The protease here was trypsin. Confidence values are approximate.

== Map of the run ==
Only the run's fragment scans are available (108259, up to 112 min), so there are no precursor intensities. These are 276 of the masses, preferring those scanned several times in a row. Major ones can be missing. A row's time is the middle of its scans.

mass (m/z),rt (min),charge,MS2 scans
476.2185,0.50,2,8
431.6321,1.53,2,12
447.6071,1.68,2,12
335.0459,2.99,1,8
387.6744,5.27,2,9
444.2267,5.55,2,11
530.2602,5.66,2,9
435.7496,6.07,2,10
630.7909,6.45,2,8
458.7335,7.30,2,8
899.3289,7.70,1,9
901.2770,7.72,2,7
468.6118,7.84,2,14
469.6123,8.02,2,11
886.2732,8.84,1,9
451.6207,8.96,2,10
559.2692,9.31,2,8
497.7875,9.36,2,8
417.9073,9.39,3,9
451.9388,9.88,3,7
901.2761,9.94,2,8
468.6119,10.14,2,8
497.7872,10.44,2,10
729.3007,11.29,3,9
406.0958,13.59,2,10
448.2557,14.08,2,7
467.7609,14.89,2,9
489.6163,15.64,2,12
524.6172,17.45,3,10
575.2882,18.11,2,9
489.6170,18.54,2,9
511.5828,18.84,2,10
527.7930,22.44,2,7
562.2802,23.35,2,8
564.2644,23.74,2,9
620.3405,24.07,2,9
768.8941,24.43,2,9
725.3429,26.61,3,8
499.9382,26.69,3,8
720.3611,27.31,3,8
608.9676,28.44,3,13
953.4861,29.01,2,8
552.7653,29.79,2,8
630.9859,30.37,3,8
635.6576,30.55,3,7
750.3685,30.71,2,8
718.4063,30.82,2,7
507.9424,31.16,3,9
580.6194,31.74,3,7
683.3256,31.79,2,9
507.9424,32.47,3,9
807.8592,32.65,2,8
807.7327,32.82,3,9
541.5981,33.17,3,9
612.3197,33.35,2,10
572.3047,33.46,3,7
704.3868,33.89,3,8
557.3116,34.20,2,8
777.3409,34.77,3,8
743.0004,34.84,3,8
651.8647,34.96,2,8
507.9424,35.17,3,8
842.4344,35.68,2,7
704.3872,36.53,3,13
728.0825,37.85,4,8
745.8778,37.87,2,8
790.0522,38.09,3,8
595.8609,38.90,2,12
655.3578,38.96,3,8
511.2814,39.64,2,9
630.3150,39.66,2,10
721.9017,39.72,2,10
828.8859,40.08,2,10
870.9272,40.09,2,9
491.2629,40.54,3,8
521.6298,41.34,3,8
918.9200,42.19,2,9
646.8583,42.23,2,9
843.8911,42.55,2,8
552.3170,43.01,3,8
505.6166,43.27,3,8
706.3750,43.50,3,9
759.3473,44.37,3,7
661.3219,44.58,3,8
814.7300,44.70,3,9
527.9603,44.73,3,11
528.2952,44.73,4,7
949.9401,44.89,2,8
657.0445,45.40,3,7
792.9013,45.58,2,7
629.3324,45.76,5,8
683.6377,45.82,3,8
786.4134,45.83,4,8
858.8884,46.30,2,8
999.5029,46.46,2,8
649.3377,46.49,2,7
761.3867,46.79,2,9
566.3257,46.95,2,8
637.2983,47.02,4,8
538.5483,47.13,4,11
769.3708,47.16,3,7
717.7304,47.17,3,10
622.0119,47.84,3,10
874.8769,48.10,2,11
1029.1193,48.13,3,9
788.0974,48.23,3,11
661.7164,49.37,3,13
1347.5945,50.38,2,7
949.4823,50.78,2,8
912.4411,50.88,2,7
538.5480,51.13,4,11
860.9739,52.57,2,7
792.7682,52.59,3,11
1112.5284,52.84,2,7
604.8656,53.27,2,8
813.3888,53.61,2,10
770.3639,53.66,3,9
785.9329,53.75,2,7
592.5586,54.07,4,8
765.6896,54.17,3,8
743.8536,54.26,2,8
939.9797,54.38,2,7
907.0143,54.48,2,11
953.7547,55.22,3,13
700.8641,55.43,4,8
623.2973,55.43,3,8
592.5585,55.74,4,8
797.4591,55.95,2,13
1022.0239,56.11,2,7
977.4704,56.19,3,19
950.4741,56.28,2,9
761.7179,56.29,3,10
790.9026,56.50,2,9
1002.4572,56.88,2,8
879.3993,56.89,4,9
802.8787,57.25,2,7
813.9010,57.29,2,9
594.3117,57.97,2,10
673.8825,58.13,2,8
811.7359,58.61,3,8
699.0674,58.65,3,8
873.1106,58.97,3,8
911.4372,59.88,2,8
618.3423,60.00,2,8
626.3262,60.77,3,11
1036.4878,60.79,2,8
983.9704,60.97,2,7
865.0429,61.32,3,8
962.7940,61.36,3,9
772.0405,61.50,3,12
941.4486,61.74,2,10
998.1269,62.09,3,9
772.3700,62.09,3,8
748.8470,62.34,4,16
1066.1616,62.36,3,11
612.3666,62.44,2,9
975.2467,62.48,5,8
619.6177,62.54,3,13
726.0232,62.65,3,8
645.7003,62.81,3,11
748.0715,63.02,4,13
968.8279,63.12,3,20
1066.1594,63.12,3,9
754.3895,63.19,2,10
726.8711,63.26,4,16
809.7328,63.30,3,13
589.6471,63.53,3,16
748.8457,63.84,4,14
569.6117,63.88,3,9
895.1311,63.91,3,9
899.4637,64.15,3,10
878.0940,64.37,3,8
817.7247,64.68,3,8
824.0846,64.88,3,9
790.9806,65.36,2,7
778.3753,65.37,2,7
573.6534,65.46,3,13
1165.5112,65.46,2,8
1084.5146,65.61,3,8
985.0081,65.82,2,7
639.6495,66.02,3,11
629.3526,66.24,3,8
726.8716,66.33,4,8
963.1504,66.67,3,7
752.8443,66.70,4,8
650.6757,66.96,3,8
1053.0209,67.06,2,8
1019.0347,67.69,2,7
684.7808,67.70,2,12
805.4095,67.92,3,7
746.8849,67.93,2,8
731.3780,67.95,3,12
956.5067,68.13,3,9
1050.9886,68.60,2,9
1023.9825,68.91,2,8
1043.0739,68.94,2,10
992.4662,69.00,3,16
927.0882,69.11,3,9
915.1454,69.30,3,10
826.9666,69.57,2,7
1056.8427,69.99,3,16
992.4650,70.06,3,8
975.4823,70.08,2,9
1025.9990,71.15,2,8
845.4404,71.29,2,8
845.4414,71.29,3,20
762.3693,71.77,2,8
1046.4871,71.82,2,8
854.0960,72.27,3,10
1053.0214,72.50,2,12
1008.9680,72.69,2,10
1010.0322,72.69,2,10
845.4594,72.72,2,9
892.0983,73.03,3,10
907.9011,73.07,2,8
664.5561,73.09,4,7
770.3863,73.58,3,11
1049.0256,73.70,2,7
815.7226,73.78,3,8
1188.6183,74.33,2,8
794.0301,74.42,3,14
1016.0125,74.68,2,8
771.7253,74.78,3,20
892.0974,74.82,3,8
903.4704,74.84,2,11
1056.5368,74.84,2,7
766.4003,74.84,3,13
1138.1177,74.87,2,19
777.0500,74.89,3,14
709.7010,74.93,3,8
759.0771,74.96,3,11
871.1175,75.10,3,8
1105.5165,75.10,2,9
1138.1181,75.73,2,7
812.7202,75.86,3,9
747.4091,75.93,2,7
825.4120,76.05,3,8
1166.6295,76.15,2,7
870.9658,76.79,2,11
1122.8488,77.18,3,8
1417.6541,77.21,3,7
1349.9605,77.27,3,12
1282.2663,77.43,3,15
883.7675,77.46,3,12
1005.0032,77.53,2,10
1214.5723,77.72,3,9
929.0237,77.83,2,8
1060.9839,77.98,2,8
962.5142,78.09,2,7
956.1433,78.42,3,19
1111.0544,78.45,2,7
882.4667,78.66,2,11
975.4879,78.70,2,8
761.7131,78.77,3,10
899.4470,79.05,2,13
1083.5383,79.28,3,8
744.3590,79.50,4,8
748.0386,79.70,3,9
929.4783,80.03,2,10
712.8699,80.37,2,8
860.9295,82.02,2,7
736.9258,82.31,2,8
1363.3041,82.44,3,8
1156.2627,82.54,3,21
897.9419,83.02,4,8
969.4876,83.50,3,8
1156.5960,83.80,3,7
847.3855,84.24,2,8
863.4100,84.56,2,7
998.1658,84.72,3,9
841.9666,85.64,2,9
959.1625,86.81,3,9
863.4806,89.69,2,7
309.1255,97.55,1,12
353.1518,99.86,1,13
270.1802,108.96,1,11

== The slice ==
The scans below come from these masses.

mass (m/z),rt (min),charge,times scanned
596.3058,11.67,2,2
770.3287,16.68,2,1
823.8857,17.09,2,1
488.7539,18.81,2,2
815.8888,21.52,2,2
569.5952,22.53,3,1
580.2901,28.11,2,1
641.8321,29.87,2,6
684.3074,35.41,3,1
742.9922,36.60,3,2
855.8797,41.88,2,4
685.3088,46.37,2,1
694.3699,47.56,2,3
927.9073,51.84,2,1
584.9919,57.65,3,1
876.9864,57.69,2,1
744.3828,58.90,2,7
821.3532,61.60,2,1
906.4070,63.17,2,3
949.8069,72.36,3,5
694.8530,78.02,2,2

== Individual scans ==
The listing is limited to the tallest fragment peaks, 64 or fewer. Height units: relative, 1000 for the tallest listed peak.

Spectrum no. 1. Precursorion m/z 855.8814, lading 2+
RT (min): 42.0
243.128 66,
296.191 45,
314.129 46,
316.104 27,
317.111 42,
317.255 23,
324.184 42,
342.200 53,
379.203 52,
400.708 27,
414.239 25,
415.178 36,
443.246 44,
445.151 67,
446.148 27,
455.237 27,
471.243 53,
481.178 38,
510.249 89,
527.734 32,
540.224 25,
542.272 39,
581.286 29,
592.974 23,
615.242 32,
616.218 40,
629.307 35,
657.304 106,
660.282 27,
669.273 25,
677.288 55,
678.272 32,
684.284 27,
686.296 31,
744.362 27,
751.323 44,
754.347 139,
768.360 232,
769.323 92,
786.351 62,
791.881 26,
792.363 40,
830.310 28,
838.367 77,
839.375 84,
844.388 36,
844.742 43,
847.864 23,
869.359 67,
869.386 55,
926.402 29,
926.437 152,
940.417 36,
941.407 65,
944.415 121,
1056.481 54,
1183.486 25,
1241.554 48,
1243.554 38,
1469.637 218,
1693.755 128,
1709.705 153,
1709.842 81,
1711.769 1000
Ions assigned: [(379.203, "y(3) +FGR"), (542.272, "y(4) +Y"), (754.347, "y(6) +PD"), (869.386, "y(7) +D"), (940.417, "y(8) +A"), (527.734, "y(9)^2+ +N"), (1183.486, "y(10) +E"), (243.128, "b(2) +EL"), (342.200, "b(3) +V"), (471.243, "b(4) +E"), (657.304, "b(6) +GE"), (324.184, "b(3)-H2O"), (510.249, "b(5)-H2O"), (443.246, "a(4)"), (629.307, "a(6)")]
Likeliest peptide: ELVEGENADPDYFGR (good)

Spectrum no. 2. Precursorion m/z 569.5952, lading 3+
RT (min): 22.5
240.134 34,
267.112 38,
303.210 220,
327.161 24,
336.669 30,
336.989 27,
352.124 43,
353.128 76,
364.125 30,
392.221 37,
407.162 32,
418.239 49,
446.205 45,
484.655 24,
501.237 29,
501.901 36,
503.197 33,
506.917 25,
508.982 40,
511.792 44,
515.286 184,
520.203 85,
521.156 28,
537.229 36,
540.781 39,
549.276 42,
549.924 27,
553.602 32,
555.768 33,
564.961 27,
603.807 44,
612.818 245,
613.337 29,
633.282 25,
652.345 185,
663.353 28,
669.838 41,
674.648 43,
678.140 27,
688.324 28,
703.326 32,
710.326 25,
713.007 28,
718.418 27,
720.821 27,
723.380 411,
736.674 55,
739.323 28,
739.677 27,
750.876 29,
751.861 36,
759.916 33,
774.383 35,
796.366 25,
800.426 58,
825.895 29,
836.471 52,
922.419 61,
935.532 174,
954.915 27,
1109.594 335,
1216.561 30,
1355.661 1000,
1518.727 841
Ions assigned: [(303.210, "y(2) +KR"), (418.239, "y(3) +D"), (515.286, "y(4) +P"), (652.345, "y(5) +H"), (723.380, "y(6) +A"), (836.471, "y(7) +I"), (935.532, "y(8) +V"), (511.792, "y(9)^2+ +S"), (1109.594, "y(10) +S"), (612.818, "y(11)^2+ +D"), (1355.661, "y(12) +M"), (1518.727, "y(13) +Y"), (352.124, "b(3) +GMY"), (603.807, "y(11)-H2O^2+"), (750.876, "y(13)-H2O^2+")]
Likeliest peptide: GMYMDSSVIAHPDKR (firm)

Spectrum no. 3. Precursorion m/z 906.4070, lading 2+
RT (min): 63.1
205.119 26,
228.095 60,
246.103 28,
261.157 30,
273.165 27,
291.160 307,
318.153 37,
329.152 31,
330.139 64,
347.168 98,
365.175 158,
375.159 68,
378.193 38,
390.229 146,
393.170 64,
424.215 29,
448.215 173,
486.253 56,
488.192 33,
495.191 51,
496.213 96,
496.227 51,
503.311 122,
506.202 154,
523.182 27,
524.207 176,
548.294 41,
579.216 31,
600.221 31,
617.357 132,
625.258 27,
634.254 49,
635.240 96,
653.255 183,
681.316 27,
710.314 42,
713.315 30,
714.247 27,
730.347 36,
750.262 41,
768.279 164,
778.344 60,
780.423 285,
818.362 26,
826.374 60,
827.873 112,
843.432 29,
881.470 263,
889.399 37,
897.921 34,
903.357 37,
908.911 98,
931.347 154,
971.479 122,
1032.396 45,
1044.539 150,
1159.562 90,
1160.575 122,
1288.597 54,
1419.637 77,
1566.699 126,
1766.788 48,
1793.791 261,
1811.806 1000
Ions assigned: [(291.160, "y(3) +SGK"), (390.229, "y(4) +V"), (503.311, "y(5) +L"), (617.357, "y(6) +N"), (780.423, "y(7) +Y"), (881.470, "y(8) +T"), (1044.539, "y(9) +Y"), (1159.562, "y(10) +D"), (1288.597, "y(11) +E"), (1419.637, "y(12) +M"), (710.314, "y(12)^2+"), (1566.699, "y(13) +F"), (246.103, "b(3) +GTS"), (393.170, "b(4) +F"), (524.207, "b(5) +M"), (653.255, "b(6) +E"), (768.279, "b(7) +D"), (931.347, "b(8) +Y"), (1032.396, "b(9) +T"), (818.362, "y(14)-H2O^2+"), (228.095, "b(3)-H2O"), (375.159, "b(4)-H2O"), (506.202, "b(5)-H2O"), (635.240, "b(6)-H2O"), (750.262, "b(7)-H2O"), (625.258, "a(6)"), (1811.806, "prec"), (495.191, "internal SFME"), (523.182, "internal FMED")]
Likeliest peptide: GTSFMEDYTYNLVSGK (firm)

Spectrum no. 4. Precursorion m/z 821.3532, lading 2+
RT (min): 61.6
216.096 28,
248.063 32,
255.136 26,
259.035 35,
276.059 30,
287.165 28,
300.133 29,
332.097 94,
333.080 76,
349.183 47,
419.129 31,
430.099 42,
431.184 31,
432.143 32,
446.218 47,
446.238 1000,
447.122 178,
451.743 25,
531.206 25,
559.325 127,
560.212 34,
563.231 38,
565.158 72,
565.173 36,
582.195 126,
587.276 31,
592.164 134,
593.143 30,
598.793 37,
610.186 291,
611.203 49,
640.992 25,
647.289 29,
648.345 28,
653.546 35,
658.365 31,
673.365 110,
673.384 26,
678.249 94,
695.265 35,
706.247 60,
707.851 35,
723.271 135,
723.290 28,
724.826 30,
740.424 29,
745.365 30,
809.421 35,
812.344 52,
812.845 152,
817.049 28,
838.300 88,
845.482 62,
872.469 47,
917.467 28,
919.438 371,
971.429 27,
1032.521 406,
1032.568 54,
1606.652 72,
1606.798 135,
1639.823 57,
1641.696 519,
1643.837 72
Ions assigned: [(349.183, "y(3) +MAK"), (446.238, "y(4) +P"), (559.325, "y(5) +L"), (673.365, "y(6) +N"), (919.438, "y(8) +DM"), (1032.521, "y(9) +L"), (276.059, "b(2) +DC[Carbamidomethyl]"), (333.080, "b(3) +G"), (447.122, "b(4) +N"), (610.186, "b(5) +Y"), (723.271, "b(6) +L"), (838.300, "b(7) +D"), (430.099, "b(4)-NH3"), (706.247, "b(6)-NH3"), (248.063, "a(2)"), (419.129, "a(4)"), (582.195, "a(5)"), (812.344, "prec-H2O^2+"), (812.845, "prec-NH3^2+"), (1641.696, "prec"), (300.133, "internal PMA"), (332.097, "internal C[Carbamidomethyl]GN")]
Likeliest peptide: DC[Carbamidomethyl]GNYLDMNLPMAK (firm)

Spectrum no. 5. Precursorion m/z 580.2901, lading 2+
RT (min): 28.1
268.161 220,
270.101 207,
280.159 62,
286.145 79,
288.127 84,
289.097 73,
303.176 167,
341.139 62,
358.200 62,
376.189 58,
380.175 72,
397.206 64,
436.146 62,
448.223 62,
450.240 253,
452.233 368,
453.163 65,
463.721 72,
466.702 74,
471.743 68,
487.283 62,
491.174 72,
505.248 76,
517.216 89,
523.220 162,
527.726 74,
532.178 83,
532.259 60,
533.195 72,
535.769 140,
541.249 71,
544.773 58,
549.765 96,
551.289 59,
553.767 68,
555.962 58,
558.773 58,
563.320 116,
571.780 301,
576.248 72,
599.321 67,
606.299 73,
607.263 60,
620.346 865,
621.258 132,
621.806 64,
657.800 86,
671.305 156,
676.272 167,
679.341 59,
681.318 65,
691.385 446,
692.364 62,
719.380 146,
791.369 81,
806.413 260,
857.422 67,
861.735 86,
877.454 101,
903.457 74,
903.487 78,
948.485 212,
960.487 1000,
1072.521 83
Ions assigned: [(303.176, "y(3) +GAR"), (450.240, "y(4) +F"), (563.320, "y(5) +I"), (620.346, "y(6) +G"), (691.385, "y(7) +A"), (806.413, "y(8) +D"), (903.457, "y(9) +P"), (452.233, "y(9)^2+"), (960.487, "y(10) +G"), (544.773, "y(11)^2+ +Q"), (857.422, "b(9)"), (286.145, "y(3)-NH3"), (471.743, "y(10)-H2O^2+"), (535.769, "y(11)-H2O^2+"), (523.220, "b(6)-NH3"), (571.780, "prec-NH3^2+"), (341.139, "internal GPDA")]
Likeliest peptide: AQGPDAGIFGAR (firm)

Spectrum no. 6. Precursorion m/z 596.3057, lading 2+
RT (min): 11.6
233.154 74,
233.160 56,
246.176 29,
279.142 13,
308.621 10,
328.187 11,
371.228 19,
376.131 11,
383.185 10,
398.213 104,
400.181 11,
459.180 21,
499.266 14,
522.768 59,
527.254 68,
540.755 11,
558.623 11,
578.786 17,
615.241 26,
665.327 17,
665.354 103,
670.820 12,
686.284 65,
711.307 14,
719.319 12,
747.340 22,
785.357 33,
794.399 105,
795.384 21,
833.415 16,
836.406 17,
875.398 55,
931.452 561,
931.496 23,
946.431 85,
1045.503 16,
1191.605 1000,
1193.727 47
Ions assigned: [(246.176, "y(2) +VK"), (665.354, "y(6)"), (794.399, "y(7) +E"), (931.452, "y(8) +H"), (522.768, "y(9)^2+ +I"), (398.213, "b(3) +FIH"), (527.254, "b(4) +E"), (747.340, "b(6) +GY"), (875.398, "b(7) +Q"), (946.431, "b(8) +A"), (1045.503, "b(9) +V"), (233.160, "a(2)"), (1191.605, "prec")]
Likeliest peptide: FIHEGYQAVK (firm)

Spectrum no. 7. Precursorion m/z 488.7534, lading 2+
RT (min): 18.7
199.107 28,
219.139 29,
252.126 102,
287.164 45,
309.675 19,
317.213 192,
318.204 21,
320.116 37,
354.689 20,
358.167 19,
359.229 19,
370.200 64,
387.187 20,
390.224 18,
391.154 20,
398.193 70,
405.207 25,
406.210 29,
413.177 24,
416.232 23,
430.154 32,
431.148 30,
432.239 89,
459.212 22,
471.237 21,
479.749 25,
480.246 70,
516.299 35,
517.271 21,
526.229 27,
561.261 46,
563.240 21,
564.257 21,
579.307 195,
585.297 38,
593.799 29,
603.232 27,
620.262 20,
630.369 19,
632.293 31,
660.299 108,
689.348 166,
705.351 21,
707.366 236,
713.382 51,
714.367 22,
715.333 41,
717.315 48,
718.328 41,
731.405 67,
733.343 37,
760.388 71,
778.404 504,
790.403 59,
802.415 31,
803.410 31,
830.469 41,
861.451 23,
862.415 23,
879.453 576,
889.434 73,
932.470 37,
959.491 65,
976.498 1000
Ions assigned: [(317.213, "y(3) +GLK"), (432.239, "y(4) +D"), (579.307, "y(5) +F"), (707.366, "y(6) +Q"), (778.404, "y(7) +A"), (879.453, "y(8) +T"), (199.107, "b(2) +PT"), (398.193, "b(4) +AQ"), (660.299, "b(6) +FD"), (717.315, "b(7) +G"), (689.348, "y(6)-H2O"), (760.388, "y(7)-H2O"), (861.451, "y(8)-H2O"), (862.415, "y(8)-NH3"), (479.749, "prec-H2O^2+"), (480.246, "prec-NH3^2+"), (976.498, "prec")]
Likeliest peptide: PTAQFDGLK (firm)

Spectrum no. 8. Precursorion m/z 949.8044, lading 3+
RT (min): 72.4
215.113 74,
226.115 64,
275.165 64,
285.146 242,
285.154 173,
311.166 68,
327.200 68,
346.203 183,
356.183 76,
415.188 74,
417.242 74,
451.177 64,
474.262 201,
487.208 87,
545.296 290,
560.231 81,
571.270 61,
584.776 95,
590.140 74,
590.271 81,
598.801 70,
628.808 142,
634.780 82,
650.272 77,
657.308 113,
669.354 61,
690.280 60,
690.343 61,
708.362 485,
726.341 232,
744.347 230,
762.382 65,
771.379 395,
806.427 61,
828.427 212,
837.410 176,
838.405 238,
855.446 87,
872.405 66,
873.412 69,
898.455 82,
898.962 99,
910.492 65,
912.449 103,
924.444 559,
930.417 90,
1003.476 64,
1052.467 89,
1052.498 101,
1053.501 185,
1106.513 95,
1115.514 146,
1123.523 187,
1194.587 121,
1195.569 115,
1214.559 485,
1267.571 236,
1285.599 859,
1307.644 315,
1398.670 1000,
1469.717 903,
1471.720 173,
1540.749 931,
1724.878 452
Ions assigned: [(275.165, "y(2) +QK"), (346.203, "y(3) +A"), (474.262, "y(4) +Q"), (545.296, "y(5) +A"), (708.362, "y(6) +Y"), (837.410, "y(7) +E"), (924.444, "y(8) +S"), (1052.498, "y(9) +Q"), (1123.523, "y(10) +A"), (1194.587, "y(11) +A"), (1307.644, "y(12) +L"), (285.154, "b(3) +NVA"), (356.183, "b(4) +A"), (744.347, "b(8)"), (872.405, "b(9) +Q"), (1115.514, "b(11) +EN"), (1214.559, "b(12) +V"), (1285.599, "b(13) +A"), (1398.670, "b(14) +L"), (1469.717, "b(15) +A"), (1540.749, "b(16) +A"), (1724.878, "b(18) +LA"), (1106.513, "y(10)-NH3"), (726.341, "b(8)-H2O"), (1267.571, "b(13)-H2O"), (327.200, "internal ALAA"), (451.177, "internal SEYA"), (873.412, "b(9) isotope")]
Likeliest peptide: NVAASDSVQENVALAALAAQSEYAQAQK (firm)

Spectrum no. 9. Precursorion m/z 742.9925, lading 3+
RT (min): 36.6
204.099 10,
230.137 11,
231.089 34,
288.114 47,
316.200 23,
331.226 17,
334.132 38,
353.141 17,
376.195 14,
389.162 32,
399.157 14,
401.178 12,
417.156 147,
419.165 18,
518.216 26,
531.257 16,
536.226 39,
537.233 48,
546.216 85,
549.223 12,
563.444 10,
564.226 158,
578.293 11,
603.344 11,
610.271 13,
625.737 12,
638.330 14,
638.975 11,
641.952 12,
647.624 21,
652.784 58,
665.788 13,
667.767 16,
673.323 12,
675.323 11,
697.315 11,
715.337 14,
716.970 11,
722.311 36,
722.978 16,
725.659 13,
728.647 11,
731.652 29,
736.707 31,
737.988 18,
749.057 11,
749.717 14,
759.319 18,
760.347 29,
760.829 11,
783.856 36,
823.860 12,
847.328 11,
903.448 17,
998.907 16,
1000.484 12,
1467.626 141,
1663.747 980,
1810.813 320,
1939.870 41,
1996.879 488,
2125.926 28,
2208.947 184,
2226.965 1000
Ions assigned: [(903.448, "y(8)"), (652.784, "y(12)^2+"), (1467.626, "y(13) +Y"), (783.856, "y(14)^2+ +V"), (1663.747, "y(15) +P"), (1810.813, "y(16) +F"), (1939.870, "y(17) +E"), (1996.879, "y(18) +G"), (2125.926, "y(19) +E"), (288.114, "b(3) +TEG"), (417.156, "b(4) +E"), (564.226, "b(5) +F"), (760.347, "b(7) +PV"), (823.860, "y(15)-NH3^2+"), (546.216, "b(5)-H2O"), (389.162, "a(4)"), (2226.965, "prec"), (531.257, "internal PVYGN")]
Likeliest peptide: TEGEFPVYGNDDDRADDIAK (good)

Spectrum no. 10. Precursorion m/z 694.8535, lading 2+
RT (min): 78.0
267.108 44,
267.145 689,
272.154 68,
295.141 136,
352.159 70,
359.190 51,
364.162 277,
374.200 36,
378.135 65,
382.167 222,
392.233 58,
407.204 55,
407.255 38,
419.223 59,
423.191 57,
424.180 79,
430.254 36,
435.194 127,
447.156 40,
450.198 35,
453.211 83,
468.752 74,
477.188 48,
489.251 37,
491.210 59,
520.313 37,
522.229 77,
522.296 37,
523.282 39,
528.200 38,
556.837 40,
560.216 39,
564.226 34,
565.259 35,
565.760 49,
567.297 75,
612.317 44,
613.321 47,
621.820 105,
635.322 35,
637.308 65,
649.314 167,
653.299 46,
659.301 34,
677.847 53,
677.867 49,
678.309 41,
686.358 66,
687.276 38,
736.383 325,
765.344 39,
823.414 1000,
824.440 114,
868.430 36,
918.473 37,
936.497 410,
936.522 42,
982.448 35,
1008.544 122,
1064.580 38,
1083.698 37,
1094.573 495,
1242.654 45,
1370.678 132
Ions assigned: [(522.296, "y(4)"), (637.308, "y(5) +D"), (736.383, "y(6) +V"), (823.414, "y(7) +S"), (936.497, "y(8) +L"), (468.752, "y(8)^2+"), (1094.573, "y(10) +SA"), (295.141, "b(2) +FF"), (453.211, "b(4) +SA"), (982.448, "b(9)"), (612.317, "y(11)-H2O^2+"), (364.162, "b(3)-H2O"), (435.194, "b(4)-H2O"), (635.322, "b(6)-H2O"), (267.145, "a(2)"), (359.190, "internal SALS"), (419.223, "internal FSAL"), (491.210, "internal DDFI")]
Likeliest peptide: FFSALSVDDFIK (firm)

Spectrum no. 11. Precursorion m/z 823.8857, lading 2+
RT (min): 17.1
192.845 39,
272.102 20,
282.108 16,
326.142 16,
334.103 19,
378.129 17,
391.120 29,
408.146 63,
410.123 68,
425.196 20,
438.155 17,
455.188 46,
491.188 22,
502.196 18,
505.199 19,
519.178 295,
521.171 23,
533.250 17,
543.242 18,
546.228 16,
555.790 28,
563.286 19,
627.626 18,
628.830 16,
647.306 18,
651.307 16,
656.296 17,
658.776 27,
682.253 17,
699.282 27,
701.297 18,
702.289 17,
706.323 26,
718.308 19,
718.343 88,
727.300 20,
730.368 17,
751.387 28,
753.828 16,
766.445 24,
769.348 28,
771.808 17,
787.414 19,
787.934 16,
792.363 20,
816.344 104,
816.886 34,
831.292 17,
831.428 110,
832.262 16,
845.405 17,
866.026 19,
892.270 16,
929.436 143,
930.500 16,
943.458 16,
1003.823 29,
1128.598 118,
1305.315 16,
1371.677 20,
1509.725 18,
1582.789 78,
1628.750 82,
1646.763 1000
Ions assigned: [(647.306, "y(6)"), (718.343, "y(7) +A"), (831.428, "y(8) +I"), (930.500, "y(9) +V"), (1128.598, "y(11) +PT"), (628.830, "y(12)^2+ +Q"), (334.103, "b(3) +M[Oxidation]EG"), (391.120, "b(4) +G"), (519.178, "b(5) +Q"), (816.344, "b(8) +PTV"), (929.436, "b(9) +I"), (555.790, "y(11)-H2O^2+"), (455.188, "b(5)-CH4SO"), (699.282, "b(7)-H2O"), (491.188, "a(5)"), (1646.763, "prec")]
Likeliest peptide: M[Oxidation]EGGQPTVIANTEGAR (good)

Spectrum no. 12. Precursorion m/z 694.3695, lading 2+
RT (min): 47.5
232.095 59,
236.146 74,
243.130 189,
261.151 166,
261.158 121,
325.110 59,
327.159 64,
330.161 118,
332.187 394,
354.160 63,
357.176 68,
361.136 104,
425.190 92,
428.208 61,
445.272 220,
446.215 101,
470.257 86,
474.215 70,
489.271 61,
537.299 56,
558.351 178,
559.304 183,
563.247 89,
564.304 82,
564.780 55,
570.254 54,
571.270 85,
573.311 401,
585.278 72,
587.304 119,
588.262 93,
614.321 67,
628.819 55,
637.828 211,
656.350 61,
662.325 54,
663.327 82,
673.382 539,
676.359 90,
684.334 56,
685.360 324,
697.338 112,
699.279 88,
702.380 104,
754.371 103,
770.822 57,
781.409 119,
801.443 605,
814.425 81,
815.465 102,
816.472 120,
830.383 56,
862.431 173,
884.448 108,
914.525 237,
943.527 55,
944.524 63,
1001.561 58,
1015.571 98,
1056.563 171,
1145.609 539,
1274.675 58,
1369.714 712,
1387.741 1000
Ions assigned: [(261.158, "y(2) +NK"), (332.187, "y(3) +A"), (445.272, "y(4) +I"), (558.351, "y(5) +L"), (673.382, "y(6) +D"), (801.443, "y(7) +Q"), (914.525, "y(8) +L"), (1001.561, "y(9) +S"), (1145.609, "y(11) +SG"), (573.311, "y(11)^2+"), (1274.675, "y(12) +E"), (637.828, "y(12)^2+"), (243.130, "b(2) +IE"), (330.161, "b(3) +S"), (474.215, "b(5) +GS"), (587.304, "b(6) +L"), (830.383, "b(8) +QD"), (1056.563, "b(10) +LI"), (656.350, "y(6)-NH3"), (564.304, "y(11)-H2O^2+"), (628.819, "y(12)-H2O^2+"), (697.338, "b(7)-H2O"), (559.304, "a(6)"), (685.360, "prec-H2O^2+"), (1387.741, "prec"), (357.176, "internal LQD"), (361.136, "internal ESGS"), (470.257, "internal LQDL")]
Likeliest peptide: IESGSLQDLIANK (firm)

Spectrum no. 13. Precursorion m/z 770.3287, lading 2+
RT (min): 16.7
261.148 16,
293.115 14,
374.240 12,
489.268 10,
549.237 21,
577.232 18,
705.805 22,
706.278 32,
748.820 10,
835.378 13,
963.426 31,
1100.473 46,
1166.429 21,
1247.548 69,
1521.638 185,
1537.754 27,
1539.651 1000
Ions assigned: no ion series assigned
Likeliest peptide: not identified

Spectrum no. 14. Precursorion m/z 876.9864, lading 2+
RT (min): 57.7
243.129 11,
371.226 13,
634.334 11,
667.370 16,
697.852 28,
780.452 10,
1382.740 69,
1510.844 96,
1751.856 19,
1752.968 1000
Ions assigned: [(1382.740, "y(12)"), (1510.844, "y(13) +K"), (243.129, "b(2) +IE"), (371.226, "b(3) +K"), (667.370, "b(6) +PQA"), (780.452, "b(7) +L"), (697.852, "b(12)^2+"), (634.334, "y(11)-H2O^2+"), (1752.968, "prec")]
Likeliest peptide: IEKPQALENLEEIVK (good)

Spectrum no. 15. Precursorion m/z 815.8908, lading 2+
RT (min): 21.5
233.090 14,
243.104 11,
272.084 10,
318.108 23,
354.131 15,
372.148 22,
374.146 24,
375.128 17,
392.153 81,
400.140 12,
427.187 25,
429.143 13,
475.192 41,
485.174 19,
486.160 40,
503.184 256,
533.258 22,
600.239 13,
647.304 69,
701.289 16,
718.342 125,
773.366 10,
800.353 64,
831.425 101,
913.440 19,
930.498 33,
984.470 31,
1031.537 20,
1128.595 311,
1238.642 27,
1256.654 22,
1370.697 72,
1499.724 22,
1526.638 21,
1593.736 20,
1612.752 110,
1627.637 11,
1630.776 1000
Relative to scan 11, the neutral mass is about 15.99 Da lighter. The peaks in common include that scan's y(6), y(7), y(8), y(9) and y(11). Shifted by that mass: scan 11's b(3) to 318.108, b(4) to 375.128, b(5) to 503.184, b(8) to 800.353, b(9) to 913.440.
Ions assigned: [(533.258, "y(5)"), (647.304, "y(6) +N"), (718.342, "y(7) +A"), (831.425, "y(8) +I"), (930.498, "y(9) +V"), (1031.537, "y(10) +T"), (1128.595, "y(11) +P"), (1256.654, "y(12) +Q"), (1370.697, "y(14) +GG"), (1499.724, "y(15) +E"), (318.108, "b(3) +MEG"), (375.128, "b(4) +G"), (503.184, "b(5) +Q"), (600.239, "b(6) +P"), (701.289, "b(7) +T"), (800.353, "b(8) +V"), (913.440, "b(9) +I"), (984.470, "b(10) +A"), (1238.642, "y(12)-H2O"), (485.174, "b(5)-H2O"), (486.160, "b(5)-NH3"), (233.090, "a(2)"), (475.192, "a(5)"), (1630.776, "prec"), (243.104, "internal GGQ"), (372.148, "internal EGGQ")]
Likeliest peptide: MEGGQPTVIANTEGAR (firm)

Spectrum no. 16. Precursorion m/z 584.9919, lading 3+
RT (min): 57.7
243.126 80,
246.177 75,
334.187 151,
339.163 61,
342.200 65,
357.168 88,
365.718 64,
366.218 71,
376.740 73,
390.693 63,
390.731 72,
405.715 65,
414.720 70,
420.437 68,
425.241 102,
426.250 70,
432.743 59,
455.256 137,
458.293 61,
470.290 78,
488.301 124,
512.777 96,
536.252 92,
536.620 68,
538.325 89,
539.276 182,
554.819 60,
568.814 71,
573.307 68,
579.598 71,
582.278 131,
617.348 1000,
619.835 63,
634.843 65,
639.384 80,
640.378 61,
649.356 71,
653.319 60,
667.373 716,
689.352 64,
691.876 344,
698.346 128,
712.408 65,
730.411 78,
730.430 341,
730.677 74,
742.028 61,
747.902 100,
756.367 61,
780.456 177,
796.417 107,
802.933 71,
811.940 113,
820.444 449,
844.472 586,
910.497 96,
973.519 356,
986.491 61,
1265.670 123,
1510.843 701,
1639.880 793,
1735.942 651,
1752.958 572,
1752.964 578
Same neutral mass as scan 14, at another charge and at about the same time. Shared peaks include that scan's b(6), b(7) and y(13).
Ions assigned: [(246.177, "y(2) +VK"), (488.301, "y(4) +EI"), (617.348, "y(5) +E"), (730.430, "y(6) +L"), (365.718, "y(6)^2+"), (844.472, "y(7) +N"), (973.519, "y(8) +E"), (691.876, "y(12)^2+"), (1510.843, "y(13) +K"), (1639.880, "y(14) +E"), (820.444, "y(14)^2+"), (667.373, "b(6)"), (334.187, "b(6)^2+"), (780.456, "b(7) +L"), (390.731, "b(7)^2+"), (455.256, "b(8)^2+ +E"), (568.814, "b(10)^2+ +NL"), (1265.670, "b(11) +E"), (470.290, "y(4)-H2O"), (712.408, "y(6)-H2O"), (634.843, "y(11)-NH3^2+"), (811.940, "y(14)-NH3^2+"), (649.356, "b(6)-H2O"), (689.352, "b(12)-NH3^2+"), (1752.964, "prec"), (342.200, "internal EIV"), (539.276, "internal PQALE"), (653.319, "internal PQALEN")]
Likeliest peptide: IEKPQALENLEEIVK (firm)

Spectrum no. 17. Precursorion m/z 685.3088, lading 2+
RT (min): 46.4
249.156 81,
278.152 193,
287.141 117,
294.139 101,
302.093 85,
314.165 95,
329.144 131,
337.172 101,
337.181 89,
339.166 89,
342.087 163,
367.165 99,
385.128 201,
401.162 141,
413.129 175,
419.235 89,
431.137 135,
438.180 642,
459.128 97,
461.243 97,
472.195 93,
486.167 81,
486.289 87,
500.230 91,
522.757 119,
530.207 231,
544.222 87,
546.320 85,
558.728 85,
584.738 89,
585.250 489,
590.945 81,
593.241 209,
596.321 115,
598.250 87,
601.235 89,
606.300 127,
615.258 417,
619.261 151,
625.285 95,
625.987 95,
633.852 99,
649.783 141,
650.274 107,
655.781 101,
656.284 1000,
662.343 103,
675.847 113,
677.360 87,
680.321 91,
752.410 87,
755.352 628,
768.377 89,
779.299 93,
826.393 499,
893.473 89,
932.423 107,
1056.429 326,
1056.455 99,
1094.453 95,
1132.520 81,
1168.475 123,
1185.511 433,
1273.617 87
Ions assigned: [(278.152, "y(2) +MK"), (438.180, "y(3) +C[Carbamidomethyl]"), (585.250, "y(4) +F"), (656.284, "y(5) +A"), (755.352, "y(6) +V"), (826.393, "y(7) +A"), (1056.455, "y(9) +DD"), (1185.511, "y(10) +E"), (593.241, "y(10)^2+"), (649.783, "y(11)^2+ +L"), (314.165, "b(3) +ALE"), (544.222, "b(5) +DD"), (615.258, "b(6) +A"), (932.423, "b(9) +VAF"), (1168.475, "y(10)-NH3"), (584.738, "y(10)-NH3^2+"), (401.162, "internal DDAV"), (431.137, "internal EDDA")]
Likeliest peptide: ALEDDAVAFC[Carbamidomethyl]MK (firm)

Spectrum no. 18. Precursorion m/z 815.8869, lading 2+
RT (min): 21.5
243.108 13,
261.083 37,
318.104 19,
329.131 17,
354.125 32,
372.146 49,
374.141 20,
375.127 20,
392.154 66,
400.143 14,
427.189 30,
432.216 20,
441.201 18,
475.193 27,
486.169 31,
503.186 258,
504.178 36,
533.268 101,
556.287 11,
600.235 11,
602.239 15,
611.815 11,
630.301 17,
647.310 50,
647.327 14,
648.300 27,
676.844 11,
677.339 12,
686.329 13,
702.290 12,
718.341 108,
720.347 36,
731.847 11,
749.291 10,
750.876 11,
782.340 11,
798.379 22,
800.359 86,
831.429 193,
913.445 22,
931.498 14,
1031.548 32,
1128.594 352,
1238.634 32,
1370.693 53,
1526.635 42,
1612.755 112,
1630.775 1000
Same precursor as scan 15 and at about the same time. The peaks in common include scan 15's b(9), y(5), y(6), y(7), y(8), y(10), y(11) and y(14).
Ions assigned: [(432.216, "y(4)"), (533.268, "y(5) +T"), (647.310, "y(6) +N"), (718.341, "y(7) +A"), (831.429, "y(8) +I"), (1031.548, "y(10) +TV"), (1128.594, "y(11) +P"), (1370.693, "y(14) +GGQ"), (318.104, "b(3) +MEG"), (375.127, "b(4) +G"), (503.186, "b(5) +Q"), (600.235, "b(6) +P"), (800.359, "b(8) +TV"), (913.445, "b(9) +I"), (556.287, "y(11)-NH3^2+"), (1238.634, "y(12)-H2O"), (676.844, "y(14)-H2O^2+"), (677.339, "y(14)-NH3^2+"), (486.169, "b(5)-NH3"), (782.340, "b(8)-H2O"), (475.193, "a(5)"), (1630.775, "prec"), (243.108, "internal GGQ")]
Likeliest peptide: MEGGQPTVIANTEGAR (firm)

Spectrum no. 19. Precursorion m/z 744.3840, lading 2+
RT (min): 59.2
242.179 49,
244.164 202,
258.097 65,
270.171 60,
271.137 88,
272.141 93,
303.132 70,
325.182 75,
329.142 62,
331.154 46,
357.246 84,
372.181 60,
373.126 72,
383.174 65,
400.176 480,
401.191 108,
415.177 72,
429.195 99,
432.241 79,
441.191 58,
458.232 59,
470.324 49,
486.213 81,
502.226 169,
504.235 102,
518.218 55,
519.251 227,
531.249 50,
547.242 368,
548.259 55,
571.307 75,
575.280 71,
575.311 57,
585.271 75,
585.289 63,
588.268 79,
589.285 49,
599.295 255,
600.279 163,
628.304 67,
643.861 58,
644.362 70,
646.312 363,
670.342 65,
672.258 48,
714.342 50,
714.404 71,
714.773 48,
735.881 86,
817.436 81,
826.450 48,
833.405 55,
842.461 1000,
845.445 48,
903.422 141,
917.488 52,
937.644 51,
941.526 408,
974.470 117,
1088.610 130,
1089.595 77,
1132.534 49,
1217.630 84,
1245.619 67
Ions assigned: [(244.164, "y(2) +PK"), (357.246, "y(3) +I"), (470.324, "y(4) +L"), (714.404, "y(6) +ED"), (842.461, "y(8) +GA"), (941.526, "y(9) +V"), (1088.610, "y(10) +F"), (1217.630, "y(11) +E"), (271.137, "b(4)"), (400.176, "b(5) +E"), (547.242, "b(6) +F"), (646.312, "b(7) +V"), (903.422, "b(10) +GAE"), (628.304, "b(7)-H2O"), (519.251, "a(6)"), (735.881, "prec-NH3^2+"), (329.142, "internal AGAE"), (429.195, "internal AEDL")]
Likeliest peptide: AAGAEFVGAEDLIPK (firm)

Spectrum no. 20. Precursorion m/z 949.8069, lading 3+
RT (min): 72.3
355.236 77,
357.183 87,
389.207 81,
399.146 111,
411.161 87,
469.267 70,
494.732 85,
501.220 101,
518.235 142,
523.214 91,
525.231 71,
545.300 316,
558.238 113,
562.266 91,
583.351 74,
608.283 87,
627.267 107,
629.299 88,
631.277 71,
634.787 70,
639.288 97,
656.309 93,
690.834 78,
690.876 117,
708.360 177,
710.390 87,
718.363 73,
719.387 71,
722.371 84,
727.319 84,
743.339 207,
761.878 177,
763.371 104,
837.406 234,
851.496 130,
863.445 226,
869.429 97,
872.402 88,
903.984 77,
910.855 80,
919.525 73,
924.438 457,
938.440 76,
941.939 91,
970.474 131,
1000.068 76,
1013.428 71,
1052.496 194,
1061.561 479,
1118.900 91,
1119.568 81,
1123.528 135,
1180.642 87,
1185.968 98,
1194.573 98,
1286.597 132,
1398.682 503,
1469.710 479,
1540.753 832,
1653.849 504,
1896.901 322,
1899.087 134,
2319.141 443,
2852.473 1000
Same precursor as scan 8 and at about the same time. The peaks in common include that scan's b(16), y(5), y(6), y(7), y(8), y(9), y(10) and y(11).
Ions assigned: [(545.300, "y(5)"), (708.360, "y(6) +Y"), (837.406, "y(7) +E"), (924.438, "y(8) +S"), (1052.496, "y(9) +Q"), (1123.528, "y(10) +A"), (562.266, "y(10)^2+"), (1194.573, "y(11) +A"), (872.402, "b(9)"), (1398.682, "b(14)"), (1469.710, "b(15) +A"), (1540.753, "b(16) +A"), (1653.849, "b(17) +L"), (518.235, "y(9)-NH3^2+"), (627.267, "b(7)-H2O"), (727.319, "b(8)-NH3")]
Likeliest peptide: NVAASDSVQENVALAALAAQSEYAQAQK (good)

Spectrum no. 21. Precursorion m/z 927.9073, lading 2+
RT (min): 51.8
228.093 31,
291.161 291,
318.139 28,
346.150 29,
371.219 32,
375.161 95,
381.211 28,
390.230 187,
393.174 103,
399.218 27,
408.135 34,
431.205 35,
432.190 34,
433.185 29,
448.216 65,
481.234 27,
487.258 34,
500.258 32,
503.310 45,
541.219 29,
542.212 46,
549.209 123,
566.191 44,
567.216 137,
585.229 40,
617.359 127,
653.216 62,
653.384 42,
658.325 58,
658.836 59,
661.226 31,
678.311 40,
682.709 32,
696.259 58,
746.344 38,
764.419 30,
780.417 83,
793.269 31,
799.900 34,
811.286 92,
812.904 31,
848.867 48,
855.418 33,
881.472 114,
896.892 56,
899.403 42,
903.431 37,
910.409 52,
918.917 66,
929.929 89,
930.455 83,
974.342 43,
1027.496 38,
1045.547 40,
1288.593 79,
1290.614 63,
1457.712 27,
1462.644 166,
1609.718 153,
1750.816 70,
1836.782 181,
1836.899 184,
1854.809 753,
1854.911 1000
Ions assigned: no ion series assigned
Likeliest peptide: no reliable match

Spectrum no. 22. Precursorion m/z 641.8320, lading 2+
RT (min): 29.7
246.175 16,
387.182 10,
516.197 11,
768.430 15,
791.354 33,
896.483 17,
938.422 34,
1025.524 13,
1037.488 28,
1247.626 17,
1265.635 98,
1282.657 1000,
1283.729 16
Ions assigned: [(768.430, "y(6)"), (896.483, "y(7) +Q"), (1025.524, "y(8) +E"), (387.182, "b(3) +KEE"), (791.354, "b(6) +QFE"), (938.422, "b(7) +F"), (1037.488, "b(8) +V"), (1282.657, "prec")]
Likeliest peptide: KEEQFEFVVK (good)

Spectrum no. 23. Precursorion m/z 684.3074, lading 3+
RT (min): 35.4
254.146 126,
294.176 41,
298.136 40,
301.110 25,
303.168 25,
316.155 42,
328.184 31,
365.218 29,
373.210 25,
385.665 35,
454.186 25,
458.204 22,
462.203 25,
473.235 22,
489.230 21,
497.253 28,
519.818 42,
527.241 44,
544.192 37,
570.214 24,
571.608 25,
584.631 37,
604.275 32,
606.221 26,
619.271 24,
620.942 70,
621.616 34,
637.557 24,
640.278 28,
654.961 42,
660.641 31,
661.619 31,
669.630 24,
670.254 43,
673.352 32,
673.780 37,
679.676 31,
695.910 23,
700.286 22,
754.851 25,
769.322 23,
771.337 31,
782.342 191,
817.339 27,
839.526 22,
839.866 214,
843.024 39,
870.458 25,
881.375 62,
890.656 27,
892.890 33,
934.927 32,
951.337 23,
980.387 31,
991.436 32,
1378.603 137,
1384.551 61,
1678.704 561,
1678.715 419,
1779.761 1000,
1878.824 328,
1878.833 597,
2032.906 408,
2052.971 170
Ions assigned: [(294.176, "y(2) +FK"), (365.218, "y(3) +A"), (1378.603, "y(12)"), (782.342, "y(14)^2+ +GQ"), (1678.715, "y(15) +D"), (839.866, "y(15)^2+"), (1779.761, "y(16) +T"), (1878.833, "y(17) +V"), (373.210, "b(4)"), (881.375, "y(16)-H2O^2+"), (254.146, "b(3)-H2O"), (527.241, "b(6)-H2O"), (462.203, "b(9)-H2O^2+"), (769.322, "b(15)-H2O^2+"), (454.186, "internal GQMH")]
Likeliest peptide: ATVTDGQMHPVDSSEMAFK (good)

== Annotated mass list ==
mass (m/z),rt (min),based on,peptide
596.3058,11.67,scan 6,FIHEGYQAVK
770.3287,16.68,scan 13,unlabelled
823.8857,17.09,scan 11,M[Oxidation]EGGQPTVIANTEGAR
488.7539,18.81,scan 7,PTAQFDGLK
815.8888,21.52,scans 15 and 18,MEGGQPTVIANTEGAR
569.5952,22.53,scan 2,GMYMDSSVIAHPDKR
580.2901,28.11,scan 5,AQGPDAGIFGAR
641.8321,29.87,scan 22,KEEQFEFVVK
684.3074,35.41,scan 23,ATVTDGQMHPVDSSEMAFK
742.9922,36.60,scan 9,TEGEFPVYGNDDDRADDIAK
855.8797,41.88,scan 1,ELVEGENADPDYFGR
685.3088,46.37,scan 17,ALEDDAVAFC[Carbamidomethyl]MK
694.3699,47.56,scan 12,IESGSLQDLIANK
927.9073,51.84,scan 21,unlabelled
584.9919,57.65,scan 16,IEKPQALENLEEIVK
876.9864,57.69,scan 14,IEKPQALENLEEIVK
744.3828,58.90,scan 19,AAGAEFVGAEDLIPK
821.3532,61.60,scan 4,DC[Carbamidomethyl]GNYLDMNLPMAK
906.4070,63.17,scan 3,GTSFMEDYTYNLVSGK
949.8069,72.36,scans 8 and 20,NVAASDSVQENVALAALAAQSEYAQAQK
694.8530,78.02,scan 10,FFSALSVDDFIK